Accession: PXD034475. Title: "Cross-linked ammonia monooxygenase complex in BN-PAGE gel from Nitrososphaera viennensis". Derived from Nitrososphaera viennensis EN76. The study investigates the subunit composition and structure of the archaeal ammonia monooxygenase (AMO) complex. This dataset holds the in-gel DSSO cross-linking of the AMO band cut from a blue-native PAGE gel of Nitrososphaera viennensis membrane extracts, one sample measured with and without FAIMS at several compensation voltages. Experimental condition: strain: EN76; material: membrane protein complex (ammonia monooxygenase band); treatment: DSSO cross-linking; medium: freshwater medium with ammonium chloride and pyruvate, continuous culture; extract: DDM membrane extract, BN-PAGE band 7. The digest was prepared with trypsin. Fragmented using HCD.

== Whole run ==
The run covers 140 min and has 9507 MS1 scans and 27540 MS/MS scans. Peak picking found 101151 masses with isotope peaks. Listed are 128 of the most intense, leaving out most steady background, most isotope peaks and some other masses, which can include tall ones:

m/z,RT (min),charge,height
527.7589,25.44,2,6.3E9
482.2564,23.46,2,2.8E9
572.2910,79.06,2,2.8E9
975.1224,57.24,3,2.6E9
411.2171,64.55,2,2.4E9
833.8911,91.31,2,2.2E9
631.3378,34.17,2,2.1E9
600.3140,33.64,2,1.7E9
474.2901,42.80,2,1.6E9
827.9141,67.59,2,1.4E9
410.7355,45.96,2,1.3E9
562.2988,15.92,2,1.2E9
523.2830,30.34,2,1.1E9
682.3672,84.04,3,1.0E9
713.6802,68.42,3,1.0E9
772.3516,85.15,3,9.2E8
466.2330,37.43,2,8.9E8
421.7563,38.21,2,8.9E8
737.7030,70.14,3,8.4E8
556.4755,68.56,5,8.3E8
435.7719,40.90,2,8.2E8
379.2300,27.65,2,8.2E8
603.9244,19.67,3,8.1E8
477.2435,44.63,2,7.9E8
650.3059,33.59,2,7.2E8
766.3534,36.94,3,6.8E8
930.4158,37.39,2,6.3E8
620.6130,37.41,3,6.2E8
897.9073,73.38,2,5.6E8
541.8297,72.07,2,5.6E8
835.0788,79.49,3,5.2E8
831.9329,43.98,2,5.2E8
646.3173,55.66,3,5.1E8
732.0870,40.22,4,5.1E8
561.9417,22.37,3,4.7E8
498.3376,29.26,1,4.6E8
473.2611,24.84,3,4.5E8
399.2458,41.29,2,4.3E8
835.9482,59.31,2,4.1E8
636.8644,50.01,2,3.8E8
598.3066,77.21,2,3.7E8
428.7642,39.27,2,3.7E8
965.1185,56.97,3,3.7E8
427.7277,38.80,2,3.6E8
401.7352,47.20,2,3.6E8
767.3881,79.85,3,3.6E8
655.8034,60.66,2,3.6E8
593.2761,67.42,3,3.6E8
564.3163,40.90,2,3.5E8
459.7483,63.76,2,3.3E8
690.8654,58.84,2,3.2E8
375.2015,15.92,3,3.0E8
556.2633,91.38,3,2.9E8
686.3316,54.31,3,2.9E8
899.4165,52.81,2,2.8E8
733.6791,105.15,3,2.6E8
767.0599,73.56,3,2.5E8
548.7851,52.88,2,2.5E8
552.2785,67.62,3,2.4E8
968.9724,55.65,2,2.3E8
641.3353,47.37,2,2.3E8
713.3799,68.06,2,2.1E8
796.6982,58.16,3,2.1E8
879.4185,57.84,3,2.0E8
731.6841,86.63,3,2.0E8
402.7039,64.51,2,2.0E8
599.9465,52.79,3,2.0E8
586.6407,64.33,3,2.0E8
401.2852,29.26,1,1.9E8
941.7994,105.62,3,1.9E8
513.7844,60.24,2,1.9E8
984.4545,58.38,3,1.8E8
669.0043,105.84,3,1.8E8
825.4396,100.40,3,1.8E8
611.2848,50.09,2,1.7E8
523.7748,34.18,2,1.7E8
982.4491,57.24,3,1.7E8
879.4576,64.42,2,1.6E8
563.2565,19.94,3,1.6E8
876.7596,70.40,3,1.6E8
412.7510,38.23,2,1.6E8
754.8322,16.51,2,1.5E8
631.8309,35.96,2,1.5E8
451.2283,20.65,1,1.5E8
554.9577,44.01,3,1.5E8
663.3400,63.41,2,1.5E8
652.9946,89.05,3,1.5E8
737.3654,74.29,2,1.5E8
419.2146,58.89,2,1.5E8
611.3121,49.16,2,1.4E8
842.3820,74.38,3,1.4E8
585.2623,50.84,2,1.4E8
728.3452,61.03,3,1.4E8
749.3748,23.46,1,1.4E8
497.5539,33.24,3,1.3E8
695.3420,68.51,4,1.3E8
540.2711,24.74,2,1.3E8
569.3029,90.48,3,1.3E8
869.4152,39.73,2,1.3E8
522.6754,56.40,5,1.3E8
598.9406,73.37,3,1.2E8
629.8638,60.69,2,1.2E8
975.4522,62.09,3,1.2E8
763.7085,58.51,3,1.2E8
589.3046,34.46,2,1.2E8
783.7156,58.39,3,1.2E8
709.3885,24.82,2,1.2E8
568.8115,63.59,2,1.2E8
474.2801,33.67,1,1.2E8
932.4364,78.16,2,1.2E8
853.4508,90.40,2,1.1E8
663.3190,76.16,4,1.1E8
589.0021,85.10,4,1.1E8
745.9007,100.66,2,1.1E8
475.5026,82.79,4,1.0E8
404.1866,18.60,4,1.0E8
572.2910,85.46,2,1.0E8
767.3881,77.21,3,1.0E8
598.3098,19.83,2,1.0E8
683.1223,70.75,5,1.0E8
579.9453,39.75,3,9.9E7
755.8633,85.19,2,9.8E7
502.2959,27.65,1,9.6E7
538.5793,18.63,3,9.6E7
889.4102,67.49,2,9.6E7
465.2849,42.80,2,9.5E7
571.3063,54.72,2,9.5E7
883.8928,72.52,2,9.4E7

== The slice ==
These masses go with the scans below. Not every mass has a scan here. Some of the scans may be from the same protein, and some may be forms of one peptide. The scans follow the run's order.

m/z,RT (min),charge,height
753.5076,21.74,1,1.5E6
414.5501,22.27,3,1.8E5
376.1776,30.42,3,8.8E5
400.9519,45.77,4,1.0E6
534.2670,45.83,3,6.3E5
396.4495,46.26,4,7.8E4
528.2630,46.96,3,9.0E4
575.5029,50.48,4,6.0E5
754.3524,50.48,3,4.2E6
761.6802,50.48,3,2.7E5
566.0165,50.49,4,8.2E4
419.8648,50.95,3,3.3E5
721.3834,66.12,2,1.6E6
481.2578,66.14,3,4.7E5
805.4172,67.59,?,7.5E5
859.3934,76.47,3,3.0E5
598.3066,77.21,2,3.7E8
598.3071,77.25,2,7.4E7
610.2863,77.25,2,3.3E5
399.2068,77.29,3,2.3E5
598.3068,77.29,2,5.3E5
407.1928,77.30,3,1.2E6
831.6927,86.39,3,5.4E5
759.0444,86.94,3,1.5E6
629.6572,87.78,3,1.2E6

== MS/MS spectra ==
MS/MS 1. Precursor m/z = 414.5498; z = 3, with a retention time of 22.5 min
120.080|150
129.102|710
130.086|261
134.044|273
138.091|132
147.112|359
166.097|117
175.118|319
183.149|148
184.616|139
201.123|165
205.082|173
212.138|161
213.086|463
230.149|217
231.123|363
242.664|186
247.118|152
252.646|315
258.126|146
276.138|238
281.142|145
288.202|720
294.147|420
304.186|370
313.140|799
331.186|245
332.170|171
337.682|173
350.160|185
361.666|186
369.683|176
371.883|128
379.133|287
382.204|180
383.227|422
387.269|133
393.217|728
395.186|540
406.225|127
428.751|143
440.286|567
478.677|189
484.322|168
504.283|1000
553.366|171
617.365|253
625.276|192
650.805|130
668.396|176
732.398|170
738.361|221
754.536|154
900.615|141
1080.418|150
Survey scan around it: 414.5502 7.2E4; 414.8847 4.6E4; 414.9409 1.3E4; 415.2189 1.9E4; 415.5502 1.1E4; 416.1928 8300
Assignments:
- y1+ +K, 147.112
- y2+ +M[Oxidation], 294.147
- y4+ +PL, 504.283
- y4++, 252.646
- y5+ +L, 617.365
- y6+ +D, 732.398
- b2+ +M[Oxidation]K, 276.138
- b5+ +HPD, 625.276
- b5++, 313.140
- b6+ +L, 738.361
- b6++, 369.683
- y1-H2O+, 129.102
- y1-NH3+, 130.086
- y2-CH4SO+, 230.149
- y4-CH4SO+, 440.286
- y5-CH4SO+, 553.366
- y6-CH4SO+, 668.396
- y7-H2O++, 406.225
- b2-CH4SO+, 212.138
- b2-H2O+, 258.126
- b3-H2O+, 395.186
- b4-NH3++, 247.118
- p-CH4SO+++, 393.217
ID: M[Oxidation]KHPDLPLM[Oxidation]K
Probability correct: 99%
Source protein: Heme-copper oxidase subunit I (coxA1, A0A060HUC8)

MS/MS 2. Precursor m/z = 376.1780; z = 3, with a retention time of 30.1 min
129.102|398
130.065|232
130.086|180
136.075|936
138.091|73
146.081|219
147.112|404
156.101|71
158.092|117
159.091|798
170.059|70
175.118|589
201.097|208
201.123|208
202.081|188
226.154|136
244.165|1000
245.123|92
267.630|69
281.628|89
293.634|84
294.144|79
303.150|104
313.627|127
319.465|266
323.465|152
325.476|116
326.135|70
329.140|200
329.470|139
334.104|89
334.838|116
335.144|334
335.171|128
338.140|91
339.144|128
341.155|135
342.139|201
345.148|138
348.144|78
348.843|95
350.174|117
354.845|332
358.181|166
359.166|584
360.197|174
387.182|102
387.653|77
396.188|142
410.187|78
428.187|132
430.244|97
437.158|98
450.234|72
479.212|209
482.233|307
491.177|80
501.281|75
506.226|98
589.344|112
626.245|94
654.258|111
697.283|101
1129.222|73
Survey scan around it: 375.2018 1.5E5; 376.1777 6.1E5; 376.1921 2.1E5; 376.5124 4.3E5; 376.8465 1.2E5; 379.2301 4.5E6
Assignments: no ion series assigned
ID: none found

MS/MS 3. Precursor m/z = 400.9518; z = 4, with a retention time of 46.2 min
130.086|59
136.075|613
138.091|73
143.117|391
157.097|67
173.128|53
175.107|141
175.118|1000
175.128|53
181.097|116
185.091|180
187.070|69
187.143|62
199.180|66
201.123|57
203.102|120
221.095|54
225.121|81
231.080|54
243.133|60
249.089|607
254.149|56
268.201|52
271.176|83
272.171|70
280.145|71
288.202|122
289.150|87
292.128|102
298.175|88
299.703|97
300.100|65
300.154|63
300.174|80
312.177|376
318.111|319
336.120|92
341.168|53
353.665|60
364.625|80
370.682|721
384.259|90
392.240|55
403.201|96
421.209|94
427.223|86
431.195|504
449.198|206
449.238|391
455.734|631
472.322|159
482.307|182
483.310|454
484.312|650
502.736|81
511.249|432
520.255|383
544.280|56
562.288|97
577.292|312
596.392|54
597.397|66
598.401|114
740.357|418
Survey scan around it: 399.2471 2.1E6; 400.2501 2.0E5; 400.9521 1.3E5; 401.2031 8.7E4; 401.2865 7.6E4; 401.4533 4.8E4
Assignments:
- y1+ +R, 175.118
- y2+ +H, 312.177
- y3+ +H, 449.238
- y3++, 225.121
- y4+ +Q, 577.292
- y4++, 289.150
- y5+ +Y, 740.357
- y5++, 370.682
- y6++ +I, 427.223
- y7++ +G, 455.734
- y8++ +E, 520.255
- b2+ +M[Oxidation]T, 249.089
- b3+ +S, 336.120
- b5+ +IL, 562.288
- y8-H2O++, 511.249
- b2-CH4SO+, 185.091
- b2-H2O+, 231.080
- b3-H2O+, 318.111
- b4-H2O+, 431.195
- b5-H2O+, 544.280
- a2+, 221.095
- internal-SI-CO, 173.128
- internal-EG, 187.070
- internal-SI, 201.123
- internal-LE, 243.133
- internal-YQ, 292.128
- internal-LEG, 300.154
- immonium Y, 136.075
ID: M[Oxidation]TSILEGIYQHHR
Probability correct: 99%
Source protein: ABC-1 domain-containing protein (NVIE_027970, A0A060HKN0)

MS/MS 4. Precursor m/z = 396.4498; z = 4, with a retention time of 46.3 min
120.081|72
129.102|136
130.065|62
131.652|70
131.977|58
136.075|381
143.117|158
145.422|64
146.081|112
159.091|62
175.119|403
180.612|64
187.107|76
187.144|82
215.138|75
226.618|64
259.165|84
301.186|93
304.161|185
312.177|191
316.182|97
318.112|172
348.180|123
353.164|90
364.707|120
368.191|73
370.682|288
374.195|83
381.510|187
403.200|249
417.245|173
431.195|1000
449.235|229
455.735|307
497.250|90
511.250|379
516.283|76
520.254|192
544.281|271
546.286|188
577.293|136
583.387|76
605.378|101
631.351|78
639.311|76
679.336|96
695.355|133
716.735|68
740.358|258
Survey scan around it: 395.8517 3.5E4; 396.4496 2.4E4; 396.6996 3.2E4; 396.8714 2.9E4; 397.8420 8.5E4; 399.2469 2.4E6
Against scan 3, this peptide measures about 18.01 Da lighter. Shared peaks include that scan's y1+, y2+, y3+, y4+, y5+, y5++ and y7++. Moved by the same mass, divided by the ion's charge: scan 3's y8++ to 511.250.
Assignments:
- y1+ +R, 175.119
- y2+ +H, 312.177
- y3+ +H, 449.235
- y4+ +Q, 577.293
- y5+ +Y, 740.358
- y5++, 370.682
- y7++ +GI, 455.735
- y7+++, 304.161
- y8++ +E[Dehydrated], 511.250
- b3-H2O+, 318.112
- b4-H2O+, 431.195
- b5-H2O+, 544.281
- immonium Y, 136.075
ID: M[Oxidation]TSILE[Dehydrated]GIYQHHR
Probability correct: 65%
Competing matches: M[Oxidation]T[Dehydrated]SILEGIYQHHR 15%; M[Oxidation]TS[Dehydrated]ILEGIYQHHR 10%
Source protein: ABC-1 domain-containing protein (NVIE_027970, A0A060HKN0)

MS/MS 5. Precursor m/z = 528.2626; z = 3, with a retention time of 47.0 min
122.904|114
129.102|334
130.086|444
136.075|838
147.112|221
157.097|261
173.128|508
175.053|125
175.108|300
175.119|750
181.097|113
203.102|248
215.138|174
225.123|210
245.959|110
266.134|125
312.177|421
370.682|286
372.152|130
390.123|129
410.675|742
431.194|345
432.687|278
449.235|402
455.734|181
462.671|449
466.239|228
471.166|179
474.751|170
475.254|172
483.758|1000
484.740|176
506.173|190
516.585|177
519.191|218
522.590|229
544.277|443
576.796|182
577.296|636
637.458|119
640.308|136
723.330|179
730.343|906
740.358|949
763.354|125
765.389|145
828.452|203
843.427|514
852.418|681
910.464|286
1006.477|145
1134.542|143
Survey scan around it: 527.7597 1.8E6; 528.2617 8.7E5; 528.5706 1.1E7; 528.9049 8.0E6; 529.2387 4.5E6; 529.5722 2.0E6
Compared with scan 3, this peptide measures about 18.01 Da lighter. Recurring here: that scan's y1+, y2+, y3+, y3++, y4+, y5+, y5++ and y7++. Moved by the same mass: that scan's b5+ to 544.277.
Assignments:
- y1+ +R, 175.119
- y2+ +H, 312.177
- y3+ +H, 449.235
- y3++, 225.123
- y4+ +Q, 577.296
- y5+ +Y, 740.358
- y5++, 370.682
- y7+ +GI, 910.464
- y7++, 455.734
- y9++ +LE, 576.796
- b4+, 431.194
- b5+ +L, 544.277
- b7+ +EG, 730.343
- b8+ +I, 843.427
- b9+ +Y, 1006.477
- b10+ +Q, 1134.542
- y5-NH3+, 723.330
- p-NH3+++, 522.590
- immonium Y, 136.075
ID: M[Oxidation]T[Dehydrated]SILEGIYQHHR
Probability correct: 50%
Competing matches: M[Oxidation]TS[Dehydrated]ILEGIYQHHR 35%
Source protein: ABC-1 domain-containing protein (NVIE_027970, A0A060HKN0)

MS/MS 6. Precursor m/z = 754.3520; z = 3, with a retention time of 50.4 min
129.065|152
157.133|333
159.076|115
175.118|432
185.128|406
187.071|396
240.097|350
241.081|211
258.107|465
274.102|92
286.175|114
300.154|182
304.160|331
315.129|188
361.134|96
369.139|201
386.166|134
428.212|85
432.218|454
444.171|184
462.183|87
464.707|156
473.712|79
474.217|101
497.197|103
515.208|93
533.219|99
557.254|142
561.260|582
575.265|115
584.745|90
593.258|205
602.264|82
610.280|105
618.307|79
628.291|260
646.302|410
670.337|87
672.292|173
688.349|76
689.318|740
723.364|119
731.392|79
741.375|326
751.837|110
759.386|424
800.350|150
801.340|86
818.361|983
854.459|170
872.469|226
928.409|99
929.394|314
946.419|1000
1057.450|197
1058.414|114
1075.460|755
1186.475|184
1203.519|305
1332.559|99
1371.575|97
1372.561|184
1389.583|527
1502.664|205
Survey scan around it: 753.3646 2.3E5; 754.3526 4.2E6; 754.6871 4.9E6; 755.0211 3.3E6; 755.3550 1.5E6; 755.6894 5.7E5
Assignments:
- y1+ +R, 175.118
- y2+ +E, 304.160
- y3+ +Q, 432.218
- y4+ +E, 561.260
- y5+ +Q, 689.318
- y6+ +E, 818.361
- y7+ +Q, 946.419
- y7++, 473.712
- y8+ +E, 1075.460
- y9+ +Q, 1203.519
- y9++, 602.264
- y10+ +E, 1332.559
- y11+ +G, 1389.583
- y12+ +L, 1502.664
- y12++, 751.837
- b2+ +IA, 185.128
- b3+ +T, 286.175
- b7+, 646.302
- b8+ +I, 759.386
- b9+ +L, 872.469
- y5-NH3+, 672.292
- y6-H2O+, 800.350
- y6-NH3+, 801.340
- y7-H2O+, 928.409
- y7-NH3+, 929.394
- y7-H2O++, 464.707
- y8-H2O+, 1057.450
- y9-H2O++, 593.258
- y11-H2O+, 1371.575
- y11-NH3+, 1372.561
- b7-H2O+, 628.291
- b8-H2O+, 741.375
- b9-H2O+, 854.459
- a2+, 157.133
- a7+, 618.307
- a8+, 731.392
- internal-GE-CO, 159.076
- internal-GE, 187.071
- internal-EQ-H2O, 240.097
- internal-EQ, 258.107
- internal-SGE, 274.102
- internal-GEI, 300.154
- internal-GEQ, 315.129
- internal-SSGE, 361.134
- internal-QEQ, 386.166
- internal-LGEQ, 428.212
- internal-GEQE, 444.171
- internal-EQEQ, 515.208
ID: IATSSGEILGEQEQEQEQER
Probability correct: 99%
Source protein: Uncharacterized protein (NVIE_1898, A0A060HSG7)

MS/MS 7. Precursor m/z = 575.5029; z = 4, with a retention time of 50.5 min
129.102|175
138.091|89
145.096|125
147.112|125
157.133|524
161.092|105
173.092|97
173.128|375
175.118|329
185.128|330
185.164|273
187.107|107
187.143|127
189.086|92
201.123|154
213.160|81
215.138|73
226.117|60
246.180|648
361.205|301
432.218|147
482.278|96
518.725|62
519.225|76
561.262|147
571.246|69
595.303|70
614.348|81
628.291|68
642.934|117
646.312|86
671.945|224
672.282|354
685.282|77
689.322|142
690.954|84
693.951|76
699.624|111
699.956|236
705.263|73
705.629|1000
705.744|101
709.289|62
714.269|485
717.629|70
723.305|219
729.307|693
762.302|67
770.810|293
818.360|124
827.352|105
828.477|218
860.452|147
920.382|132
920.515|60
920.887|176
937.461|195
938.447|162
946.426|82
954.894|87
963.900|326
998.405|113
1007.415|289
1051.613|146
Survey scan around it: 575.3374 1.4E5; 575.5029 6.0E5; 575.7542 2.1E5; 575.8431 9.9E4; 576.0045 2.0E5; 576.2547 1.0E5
Against scan 6, the neutral mass is about 37.95 Da heavier. Recurring here: that scan's b2+, y1+, y3+, y4+, y5+, y6+ and y7+. Shifted by that mass, divided by the ion's charge: that scan's y12++ to 770.810.
Assignments:
- y1+ +R, 175.118
- y3+ +QE, 432.218
- y4+ +E, 561.262
- y5+ +Q, 689.322
- y6+ +E, 818.360
- y7+ +Q, 946.426
- y11++, 714.269
- y12++ +L, 770.810
- y13++ +I, 827.352
- y15++ +GE, 920.382
- y16++ +S, 963.900
- y17++ +S, 1007.415
- b2+ +IA, 185.128
- y11-H2O++, 705.263
- y12-NH3++, 762.302
- y16-H2O++, 954.894
- y17-H2O++, 998.405
- b7-H2O+, 628.291
- a2+, 157.133
- p-NH3++++, 571.246
- y15++ isotope, 920.887
ID: IATSSGEILGEQEQEQEQER with a calcium ion in place of two protons (+37.947 Da); the site is not settled
Probability correct: 90%
Source protein: Uncharacterized protein (NVIE_1898, A0A060HSG7)

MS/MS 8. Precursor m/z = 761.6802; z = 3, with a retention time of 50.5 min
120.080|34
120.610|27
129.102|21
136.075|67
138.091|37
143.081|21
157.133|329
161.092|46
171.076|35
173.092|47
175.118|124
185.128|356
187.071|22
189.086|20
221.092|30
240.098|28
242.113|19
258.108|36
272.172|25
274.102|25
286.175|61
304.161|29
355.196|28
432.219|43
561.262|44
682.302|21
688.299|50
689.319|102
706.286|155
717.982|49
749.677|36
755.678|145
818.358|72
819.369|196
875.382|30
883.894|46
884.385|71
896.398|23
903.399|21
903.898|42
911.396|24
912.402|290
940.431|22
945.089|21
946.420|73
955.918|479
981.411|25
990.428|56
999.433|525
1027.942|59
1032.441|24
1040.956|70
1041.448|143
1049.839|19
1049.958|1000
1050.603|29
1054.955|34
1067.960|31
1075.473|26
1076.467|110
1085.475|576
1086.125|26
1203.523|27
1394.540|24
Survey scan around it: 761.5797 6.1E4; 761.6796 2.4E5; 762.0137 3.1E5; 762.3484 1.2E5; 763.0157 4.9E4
Relative to scan 6, this peptide measures about 21.98 Da heavier. The peaks in common include scan 6's y1+, y2+, y3+, y4+, y5+, y6+, y7+ and y9+.
Assignments:
- y1+ +R, 175.118
- y2+ +E, 304.161
- y3+ +Q, 432.219
- y4+ +E, 561.262
- y5+ +Q, 689.319
- y6+ +E, 818.358
- y7+ +Q, 946.420
- y9+ +QE, 1203.523
- y11++ +GE[Cation:Na], 706.286
- y13++ +IL, 819.369
- y14++ +E, 883.894
- y15++ +G, 912.402
- y16++ +S, 955.918
- y17++ +S, 999.433
- y18++ +T, 1049.958
- y19++ +A, 1085.475
- b2+ +IA, 185.128
- b3+ +T, 286.175
- y11-NH3+, 1394.540
- y14-NH3++, 875.382
- y15-H2O++, 903.399
- y17-H2O++, 990.428
- y18-H2O++, 1040.956
- y18-NH3++, 1041.448
- y19-H2O++, 1076.467
- b4-H2O+, 355.196
- a2+, 157.133
- p-H2O+++, 755.678
- internal-TS-CO, 161.092
- internal-TS-H2O, 171.076
- internal-AT, 173.092
- internal-GE, 187.071
- internal-TS, 189.086
- internal-QE-H2O, 240.098
- internal-QE, 258.108
- internal-SGE, 274.102
- y15-H2O++ isotope, 903.898
ID: IATSSGEILGEQEQEQEQER with a sodium ion in place of a proton (+21.982 Da) (unlocalised)
Probability correct: 90%
Source protein: Uncharacterized protein (NVIE_1898, A0A060HSG7)

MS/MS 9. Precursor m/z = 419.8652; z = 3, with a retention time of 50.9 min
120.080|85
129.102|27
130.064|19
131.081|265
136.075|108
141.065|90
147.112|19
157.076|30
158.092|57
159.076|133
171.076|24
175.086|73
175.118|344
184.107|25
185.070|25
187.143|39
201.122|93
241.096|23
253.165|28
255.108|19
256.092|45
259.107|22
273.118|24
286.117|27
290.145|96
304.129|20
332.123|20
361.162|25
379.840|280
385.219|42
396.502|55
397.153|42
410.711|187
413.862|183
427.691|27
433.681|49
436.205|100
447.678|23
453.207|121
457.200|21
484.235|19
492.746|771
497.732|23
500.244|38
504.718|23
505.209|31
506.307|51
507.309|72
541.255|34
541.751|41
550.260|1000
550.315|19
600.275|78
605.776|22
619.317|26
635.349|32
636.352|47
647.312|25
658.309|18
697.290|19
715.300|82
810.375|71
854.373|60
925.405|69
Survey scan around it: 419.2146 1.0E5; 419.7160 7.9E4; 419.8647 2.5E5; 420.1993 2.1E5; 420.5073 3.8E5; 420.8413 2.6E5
Assignments:
- y1+ +R, 175.118
- y2+ +D, 290.145
- y3+ +Y, 453.207
- y4+ +F, 600.275
- y5+ +D, 715.300
- y6++ +R, 436.205
- y7++ +L, 492.746
- y8++ +D, 550.260
- b2+ +GT, 159.076
- b6+, 658.309
- y1-NH3+, 158.092
- y2-NH3+, 273.118
- y5-H2O+, 697.290
- y6-NH3+, 854.373
- y6-NH3++, 427.691
- y7-NH3++, 484.235
- y8-H2O++, 541.255
- y8-NH3++, 541.751
- b2-H2O+, 141.065
- b3-H2O+, 256.092
- a2+, 131.081
- p-H2O+++, 413.862
- internal-DLR, 385.219
- internal-DLRD, 500.244
- immonium F, 120.080
- immonium Y, 136.075
ID: GTDLRDFYDR
Probability correct: 99%
Source protein: Putative ferredoxin-dependent sulfite reductase (sir, A0A060HMR1)

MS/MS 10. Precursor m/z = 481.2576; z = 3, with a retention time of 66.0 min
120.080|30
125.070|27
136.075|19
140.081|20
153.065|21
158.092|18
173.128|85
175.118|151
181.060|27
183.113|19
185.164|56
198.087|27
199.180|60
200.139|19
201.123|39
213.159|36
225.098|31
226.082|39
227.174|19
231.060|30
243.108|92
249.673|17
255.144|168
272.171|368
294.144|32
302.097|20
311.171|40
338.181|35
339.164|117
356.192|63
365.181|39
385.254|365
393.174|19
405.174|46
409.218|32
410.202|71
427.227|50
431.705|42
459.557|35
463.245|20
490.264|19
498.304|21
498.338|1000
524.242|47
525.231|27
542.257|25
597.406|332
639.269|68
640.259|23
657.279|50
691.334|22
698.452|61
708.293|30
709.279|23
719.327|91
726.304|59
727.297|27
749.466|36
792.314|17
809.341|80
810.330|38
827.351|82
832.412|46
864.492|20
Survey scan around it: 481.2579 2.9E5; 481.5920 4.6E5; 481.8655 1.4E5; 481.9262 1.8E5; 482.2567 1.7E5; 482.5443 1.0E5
Assignments:
- y1+ +R, 175.118
- y2+ +P, 272.171
- y3+ +I, 385.254
- y4+ +L, 498.338
- y4++, 249.673
- y5+ +V, 597.406
- y6+ +T, 698.452
- b2+ +QN, 243.108
- b3+ +L, 356.192
- b4+ +A, 427.227
- b5+ +D, 542.257
- b6+ +D, 657.279
- y1-NH3+, 158.092
- y2-NH3+, 255.144
- b2-H2O+, 225.098
- b2-NH3+, 226.082
- b3-H2O+, 338.181
- b3-NH3+, 339.164
- b4-H2O+, 409.218
- b4-NH3+, 410.202
- b5-H2O+, 524.242
- b5-NH3+, 525.231
- b6-H2O+, 639.269
- b6-NH3+, 640.259
- b7-H2O+, 726.304
- b8-H2O+, 827.351
- internal-TV-CO, 173.128
- internal-TV-H2O, 183.113
- internal-VL-CO, 185.164
- internal-LI-CO, 199.180
- internal-TV, 201.123
- internal-VL, 213.159
- internal-LI, 227.174
- internal-DD, 231.060
- internal-ADD, 302.097
ID: QNLADDSTVLIPR
Probability correct: 99%
Source protein: ABC-1 domain-containing protein (NVIE_027970, A0A060HKN0)

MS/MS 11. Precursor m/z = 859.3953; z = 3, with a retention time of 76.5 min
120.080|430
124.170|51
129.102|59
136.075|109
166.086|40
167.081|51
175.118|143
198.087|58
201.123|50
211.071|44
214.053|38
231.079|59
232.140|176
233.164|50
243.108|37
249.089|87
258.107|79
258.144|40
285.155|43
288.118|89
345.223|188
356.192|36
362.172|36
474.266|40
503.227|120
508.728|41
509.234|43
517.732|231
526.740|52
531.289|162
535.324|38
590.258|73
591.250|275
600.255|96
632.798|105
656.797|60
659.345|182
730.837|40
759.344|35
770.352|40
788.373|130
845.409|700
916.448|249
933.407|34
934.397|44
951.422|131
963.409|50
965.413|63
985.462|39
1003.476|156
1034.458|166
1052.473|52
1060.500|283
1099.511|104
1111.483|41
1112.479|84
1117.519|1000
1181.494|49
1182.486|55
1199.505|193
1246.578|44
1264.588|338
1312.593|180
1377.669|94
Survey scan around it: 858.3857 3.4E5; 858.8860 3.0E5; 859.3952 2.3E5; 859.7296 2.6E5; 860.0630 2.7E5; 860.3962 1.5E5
Assignments:
- y1+ +R, 175.118
- y2+ +G, 232.140
- y3+ +L, 345.223
- y4+ +E, 474.266
- y5+ +G, 531.289
- y6+ +Q, 659.345
- y8+ +GE, 845.409
- y9+ +A, 916.448
- y10+ +S, 1003.476
- y11+ +G, 1060.500
- y12+ +G, 1117.519
- y13+ +F, 1264.588
- y13++, 632.798
- y14+ +L, 1377.669
- b3+ +IGN, 285.155
- b4+ +A, 356.192
- b5+ +M[Oxidation], 503.227
- b6+ +S, 590.258
- b9+ +PTY, 951.422
- b10+ +T, 1052.473
- b11+ +M[Oxidation], 1199.505
- b12+ +L, 1312.593
- y10-H2O+, 985.462
- y12-H2O+, 1099.511
- y13-H2O+, 1246.578
- b8-H2O+, 770.352
- b9-H2O+, 933.407
- b9-NH3+, 934.397
- b10-H2O+, 1034.458
- b11-H2O+, 1181.494
- b11-NH3+, 1182.486
- internal-TM[Oxidation]-H2O, 231.079
- internal-GNA, 243.108
- internal-TM[Oxidation], 249.089
- internal-EQ, 258.107
- internal-PTY, 362.172
- immonium F, 120.080
- immonium Y, 136.075
ID: IGNAM[Oxidation]SPTYTM[Oxidation]LFGGSAGEQGELGR
Probability correct: 99%
Source protein: Putative ferredoxin-dependent sulfite reductase (sir, A0A060HMR1)

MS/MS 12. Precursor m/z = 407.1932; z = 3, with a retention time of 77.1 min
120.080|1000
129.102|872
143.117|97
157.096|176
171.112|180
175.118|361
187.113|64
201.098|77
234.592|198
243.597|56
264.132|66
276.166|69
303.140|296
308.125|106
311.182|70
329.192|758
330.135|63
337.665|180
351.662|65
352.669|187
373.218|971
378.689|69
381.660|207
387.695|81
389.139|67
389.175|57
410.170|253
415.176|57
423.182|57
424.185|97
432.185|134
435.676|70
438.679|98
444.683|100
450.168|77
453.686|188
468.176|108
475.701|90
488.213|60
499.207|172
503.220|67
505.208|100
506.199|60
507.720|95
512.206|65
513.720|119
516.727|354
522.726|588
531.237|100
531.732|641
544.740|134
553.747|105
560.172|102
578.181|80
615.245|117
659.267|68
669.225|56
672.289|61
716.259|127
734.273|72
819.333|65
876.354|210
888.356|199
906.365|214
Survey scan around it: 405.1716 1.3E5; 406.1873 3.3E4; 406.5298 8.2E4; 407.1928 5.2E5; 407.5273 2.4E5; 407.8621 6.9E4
Assignments:
- y1+ +R, 175.118
- y2+ +T, 276.166
- y3+ +P, 373.218
- y3++, 187.113
- y4+ +D[Cation:Al], 512.206
- y5+ +F, 659.267
- y5++, 330.135
- y7++ +GF, 432.185
- y8++ +S, 475.701
- y10++ +GV, 553.747
- b2+ +LG, 171.112
- y7-H2O++, 423.182
- y9-NH3++, 516.727
- y10-H2O++, 544.740
- a2+, 143.117
- immonium F, 120.080
ID: LGVSGFFDPTR with an aluminium ion in place of three protons (+23.958 Da) (unlocalised)
Probability correct: 90%
Source protein: Heme-copper oxidase subunit I (coxA1, A0A060HUC8)

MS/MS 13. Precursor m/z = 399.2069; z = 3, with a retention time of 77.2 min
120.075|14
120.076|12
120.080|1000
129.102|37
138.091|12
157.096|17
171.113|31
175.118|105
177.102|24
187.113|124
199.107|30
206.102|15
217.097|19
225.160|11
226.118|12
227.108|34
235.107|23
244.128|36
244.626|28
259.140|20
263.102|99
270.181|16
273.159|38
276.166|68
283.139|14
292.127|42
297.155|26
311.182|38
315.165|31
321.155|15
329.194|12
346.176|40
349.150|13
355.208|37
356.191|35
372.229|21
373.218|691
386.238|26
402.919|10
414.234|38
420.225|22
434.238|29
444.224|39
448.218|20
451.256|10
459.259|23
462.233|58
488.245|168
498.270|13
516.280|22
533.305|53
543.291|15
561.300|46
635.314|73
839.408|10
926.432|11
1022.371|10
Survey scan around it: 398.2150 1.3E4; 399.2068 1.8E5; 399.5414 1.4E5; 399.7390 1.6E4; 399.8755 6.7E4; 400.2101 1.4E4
Relative to scan 12, the neutral mass is about 23.96 Da lighter. The peaks in common include scan 12's b2+, y1+, y2+, y3+ and y3++. Shifted by that mass: scan 12's y4+ to 488.245, y5+ to 635.314.
Assignments:
- y1+ +R, 175.118
- y2+ +T, 276.166
- y3+ +P, 373.218
- y3++, 187.113
- y4+ +D, 488.245
- y4++, 244.626
- y5+ +F, 635.314
- y7+ +GF, 839.408
- y8+ +S, 926.432
- b2+ +LG, 171.113
- b3+ +V, 270.181
- b5+ +SG, 414.234
- b6+ +F, 561.300
- y2-NH3+, 259.140
- y3-H2O+, 355.208
- y3-NH3+, 356.191
- b6-H2O+, 543.291
- a5+, 386.238
- a6+, 533.305
- internal-GV-CO, 129.102
- internal-GV, 157.096
- internal-PT, 199.107
- internal-GVS-H2O, 226.118
- internal-FD-CO, 235.107
- internal-GVS, 244.128
- internal-FD, 263.102
- internal-SGF, 292.127
- immonium F, 120.080
ID: LGVSGFFDPTR
Probability correct: 99%
Source protein: Heme-copper oxidase subunit I (coxA1, A0A060HUC8)

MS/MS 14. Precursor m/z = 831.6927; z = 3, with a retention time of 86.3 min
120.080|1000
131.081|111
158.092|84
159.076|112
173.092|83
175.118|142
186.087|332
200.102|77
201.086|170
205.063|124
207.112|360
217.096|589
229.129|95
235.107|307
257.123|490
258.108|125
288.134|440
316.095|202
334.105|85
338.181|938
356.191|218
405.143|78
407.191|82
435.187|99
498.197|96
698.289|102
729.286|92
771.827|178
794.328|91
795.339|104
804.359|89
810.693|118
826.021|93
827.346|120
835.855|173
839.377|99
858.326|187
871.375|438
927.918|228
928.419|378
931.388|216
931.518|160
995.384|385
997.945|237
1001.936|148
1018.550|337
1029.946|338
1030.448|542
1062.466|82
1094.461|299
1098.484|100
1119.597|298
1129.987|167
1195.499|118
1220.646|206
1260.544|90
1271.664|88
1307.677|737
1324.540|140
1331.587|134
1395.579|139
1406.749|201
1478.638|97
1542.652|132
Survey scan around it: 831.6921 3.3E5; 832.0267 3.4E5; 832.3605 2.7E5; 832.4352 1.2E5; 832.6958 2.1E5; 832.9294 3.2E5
Assignments:
- y1+ +R, 175.118
- y2+ +Y, 338.181
- y5+ +EM[Oxidation]D, 729.286
- y6+ +E, 858.326
- y7+ +H, 995.384
- y7++, 498.197
- y8+ +V, 1094.461
- y9+ +T, 1195.499
- y10+ +E, 1324.540
- y11+ +A, 1395.579
- y11++, 698.289
- y12+ +F, 1542.652
- y12++, 771.827
- y13++ +Q, 835.855
- y14++ +A, 871.375
- y15++ +L, 927.918
- y17++ +GM[Oxidation], 1029.946
- y19++ +AE, 1129.987
- b2+ +FS, 235.107
- b4+ +AE, 435.187
- b10+, 1098.484
- y1-NH3+, 158.092
- y6-CH4SO+, 794.328
- y7-CH4SO+, 931.388
- y8-CH4SO+, 1030.448
- y10-CH4SO+, 1260.544
- y11-CH4SO+, 1331.587
- y13-NH3++, 827.346
- y14-CH4SO++, 839.377
- y17-CH4SO++, 997.945
- b2-H2O+, 217.096
- b3-H2O+, 288.134
- a2+, 207.112
- a4+, 407.191
- p-NH3+++, 826.021
- internal-SA-CO, 131.081
- internal-SA, 159.076
- internal-AE-CO, 173.092
- internal-AQ, 200.102
- internal-AE, 201.086
- internal-GM[Oxidation], 205.063
- internal-AEG, 258.108
- internal-EGM[Oxidation]-H2O, 316.095
- internal-EGM[Oxidation], 334.105
- internal-AEGM[Oxidation], 405.143
- immonium F, 120.080
- y15++ isotope, 928.419
ID: FSAEGM[Oxidation]LAQFAETVHEEM[Oxidation]DYR
Probability correct: 99%
Source protein: ABC-1 domain-containing protein (NVIE_027970, A0A060HKN0)

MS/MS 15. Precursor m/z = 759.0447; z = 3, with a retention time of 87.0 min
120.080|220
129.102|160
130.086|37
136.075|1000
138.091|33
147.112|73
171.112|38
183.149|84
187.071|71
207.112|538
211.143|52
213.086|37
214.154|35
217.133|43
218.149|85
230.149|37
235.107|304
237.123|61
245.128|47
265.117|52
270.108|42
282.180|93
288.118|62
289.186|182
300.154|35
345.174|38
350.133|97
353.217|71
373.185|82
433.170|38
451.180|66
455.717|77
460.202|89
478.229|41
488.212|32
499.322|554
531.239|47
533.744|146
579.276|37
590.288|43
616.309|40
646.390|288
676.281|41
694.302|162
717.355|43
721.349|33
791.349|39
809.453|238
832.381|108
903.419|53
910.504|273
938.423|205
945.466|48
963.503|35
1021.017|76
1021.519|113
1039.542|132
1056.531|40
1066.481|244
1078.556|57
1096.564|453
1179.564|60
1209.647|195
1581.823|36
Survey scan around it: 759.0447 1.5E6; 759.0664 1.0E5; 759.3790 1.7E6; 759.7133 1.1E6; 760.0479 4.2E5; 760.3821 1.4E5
Assignments:
- y1+ +K, 147.112
- y2+ +A, 218.149
- y3+ +A, 289.186
- y5+ +PI, 499.322
- y6+ +F, 646.390
- y7+ +Y, 809.453
- y8+ +T, 910.504
- y9+ +E, 1039.542
- y10+ +G, 1096.564
- y11+ +L, 1209.647
- y14+ +PFQ, 1581.823
- y17++ +TKD, 963.503
- y18++ +D, 1021.017
- y19++ +A, 1056.531
- b2+ +YA, 235.107
- b3+ +D, 350.133
- b4+ +T, 451.180
- b5+ +K, 579.276
- b6+ +D, 694.302
- b7+ +P, 791.349
- b8+ +F, 938.423
- b9+ +Q, 1066.481
- b9++, 533.744
- b10+ +L, 1179.564
- b10++, 590.288
- y1-H2O+, 129.102
- y1-NH3+, 130.086
- y10-H2O+, 1078.556
- b4-H2O+, 433.170
- a2+, 207.112
- internal-LG, 171.112
- internal-PI-CO, 183.149
- internal-AD, 187.071
- internal-PI, 211.143
- internal-DP, 213.086
- internal-PF-CO, 217.133
- internal-TK, 230.149
- internal-TY-CO, 237.123
- internal-PF, 245.128
- internal-TY, 265.117
- internal-ADT-H2O, 270.108
- internal-PIA, 282.180
- internal-ADT, 288.118
- internal-LGE, 300.154
- internal-DTK, 345.174
- internal-PIAA, 353.217
- internal-PFQ, 373.185
- internal-DTKD, 460.202
- internal-DPFQ, 488.212
- immonium F, 120.080
- immonium Y, 136.075
- y18++ isotope, 1021.519
ID: YADTKDPFQLGETYFPIAAK
Probability correct: 99%
Source protein: Heme-copper oxidase subunit I (coxA1, A0A060HUC8)

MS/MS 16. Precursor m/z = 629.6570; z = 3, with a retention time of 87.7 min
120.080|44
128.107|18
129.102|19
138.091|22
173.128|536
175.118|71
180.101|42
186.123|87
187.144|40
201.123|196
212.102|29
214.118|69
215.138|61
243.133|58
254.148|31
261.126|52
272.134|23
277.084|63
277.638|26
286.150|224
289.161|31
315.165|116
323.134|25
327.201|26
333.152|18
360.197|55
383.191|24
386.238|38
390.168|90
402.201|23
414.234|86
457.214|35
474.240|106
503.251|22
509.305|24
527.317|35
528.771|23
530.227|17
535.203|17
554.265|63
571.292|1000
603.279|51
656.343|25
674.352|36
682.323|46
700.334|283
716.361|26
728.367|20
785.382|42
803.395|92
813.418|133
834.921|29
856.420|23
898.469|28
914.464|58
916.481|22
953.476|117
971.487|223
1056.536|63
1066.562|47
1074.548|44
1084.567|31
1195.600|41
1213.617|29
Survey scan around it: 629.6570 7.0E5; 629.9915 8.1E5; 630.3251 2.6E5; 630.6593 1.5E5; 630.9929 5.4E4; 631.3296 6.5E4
Assignments:
- y1+ +R, 175.118
- y2+ +N, 289.161
- y3+ +A, 360.197
- y4+ +N, 474.240
- y5+ +P, 571.292
- y5++, 286.150
- y6+ +E, 700.334
- y7+ +L, 813.418
- y8+ +T, 914.464
- y9+ +G, 971.487
- y10+ +L, 1084.567
- y11+ +E, 1213.617
- b2+ +TV, 201.123
- b3+ +N, 315.165
- b4+ +V, 414.234
- b5+ +L, 527.317
- b6+ +M[Oxidation], 674.352
- b7+ +E, 803.395
- b8+ +L, 916.481
- b10+ +GT, 1074.548
- y2-NH3+, 272.134
- y4-NH3+, 457.214
- y5-NH3+, 554.265
- y5-NH3++, 277.638
- y6-H2O+, 682.323
- y9-H2O+, 953.476
- y10-H2O+, 1066.562
- y11-H2O+, 1195.600
- y13-H2O++, 728.367
- y15-H2O++, 834.921
- b5-H2O+, 509.305
- b6-H2O+, 656.343
- b7-H2O+, 785.382
- b8-H2O+, 898.469
- b10-H2O+, 1056.536
- a2+, 173.128
- a4+, 386.238
- internal-VN-CO, 186.123
- internal-TL-CO, 187.144
- internal-PN, 212.102
- internal-VN, 214.118
- internal-TL, 215.138
- internal-EL, 243.133
- internal-LM[Oxidation], 261.126
- internal-M[Oxidation]E, 277.084
- internal-NVL, 327.201
- internal-LM[Oxidation]E, 390.168
- internal-LM[Oxidation]EL, 503.251
ID: TVNVLM[Oxidation]ELGTLEPNANR
Probability correct: 99%
Source protein: ABC-1 domain-containing protein (NVIE_027970, A0A060HKN0)

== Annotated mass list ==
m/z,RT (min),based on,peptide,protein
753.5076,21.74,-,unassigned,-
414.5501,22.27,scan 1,M[Oxidation]KHPDLPLM[Oxidation]K,coxA1
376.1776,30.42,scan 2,unassigned,-
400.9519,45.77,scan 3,M[Oxidation]TSILEGIYQHHR,ABC-1 domain-containing protein (A0A060HKN0)
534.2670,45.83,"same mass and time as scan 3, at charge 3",M[Oxidation]TSILEGIYQHHR,ABC-1 domain-containing protein (A0A060HKN0)
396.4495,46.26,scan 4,M[Oxidation]TSILE[Dehydrated]GIYQHHR (site uncertain),ABC-1 domain-containing protein (A0A060HKN0)
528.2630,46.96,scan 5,M[Oxidation]T[Dehydrated]SILEGIYQHHR (site uncertain),ABC-1 domain-containing protein (A0A060HKN0)
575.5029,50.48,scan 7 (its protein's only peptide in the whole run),IATSSGEILGEQEQEQEQER with a calcium ion in place of two protons (+37.947 Da) (unlocalised),Uncharacterized protein (A0A060HSG7) (rests on one peptide)
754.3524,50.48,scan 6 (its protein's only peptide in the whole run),IATSSGEILGEQEQEQEQER,Uncharacterized protein (A0A060HSG7) (rests on one peptide)
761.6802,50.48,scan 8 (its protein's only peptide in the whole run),IATSSGEILGEQEQEQEQER with a sodium ion in place of a proton (+21.982 Da); the site is not settled,Uncharacterized protein (A0A060HSG7) (rests on one peptide)
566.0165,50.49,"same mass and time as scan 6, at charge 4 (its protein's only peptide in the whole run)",IATSSGEILGEQEQEQEQER,Uncharacterized protein (A0A060HSG7) (rests on one peptide)
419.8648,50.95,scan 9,GTDLRDFYDR,sir
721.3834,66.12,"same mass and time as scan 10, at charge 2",QNLADDSTVLIPR,ABC-1 domain-containing protein (A0A060HKN0)
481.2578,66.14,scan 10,QNLADDSTVLIPR,ABC-1 domain-containing protein (A0A060HKN0)
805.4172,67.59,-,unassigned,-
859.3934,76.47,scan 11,IGNAM[Oxidation]SPTYTM[Oxidation]LFGGSAGEQGELGR,sir
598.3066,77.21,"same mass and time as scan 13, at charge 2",LGVSGFFDPTR,coxA1
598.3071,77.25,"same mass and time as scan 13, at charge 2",LGVSGFFDPTR,coxA1
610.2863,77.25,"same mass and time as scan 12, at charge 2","LGVSGFFDPTR, carrying an aluminium ion in place of three protons (+23.958 Da) at an undetermined site",coxA1
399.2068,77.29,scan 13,LGVSGFFDPTR,coxA1
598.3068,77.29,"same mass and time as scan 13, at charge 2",LGVSGFFDPTR,coxA1
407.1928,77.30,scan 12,LGVSGFFDPTR with an aluminium ion in place of three protons (+23.958 Da) (unlocalised),coxA1
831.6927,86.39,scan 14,FSAEGM[Oxidation]LAQFAETVHEEM[Oxidation]DYR,ABC-1 domain-containing protein (A0A060HKN0)
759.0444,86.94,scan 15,YADTKDPFQLGETYFPIAAK,coxA1
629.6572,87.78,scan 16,TVNVLM[Oxidation]ELGTLEPNANR,ABC-1 domain-containing protein (A0A060HKN0)

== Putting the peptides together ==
- Scans 1, 12, 13 and 15: 3 peptides of Heme-copper oxidase subunit I (coxA1, A0A060HUC8). These scans cover residues 163-172, 206-216 and 474-493 of its 497 residues.
- Scans 3, 4, 5, 10, 14 and 16: 4 peptides of ABC-1 domain-containing protein (NVIE_027970, A0A060HKN0). These scans cover residues 205-225, 236-248, 354-370 and 422-434 of its 548 residues.
- Scans 9 and 11: 2 peptides of Putative ferredoxin-dependent sulfite reductase (sir, A0A060HMR1). These scans cover residues 410-419 and 505-529 of its 622 residues.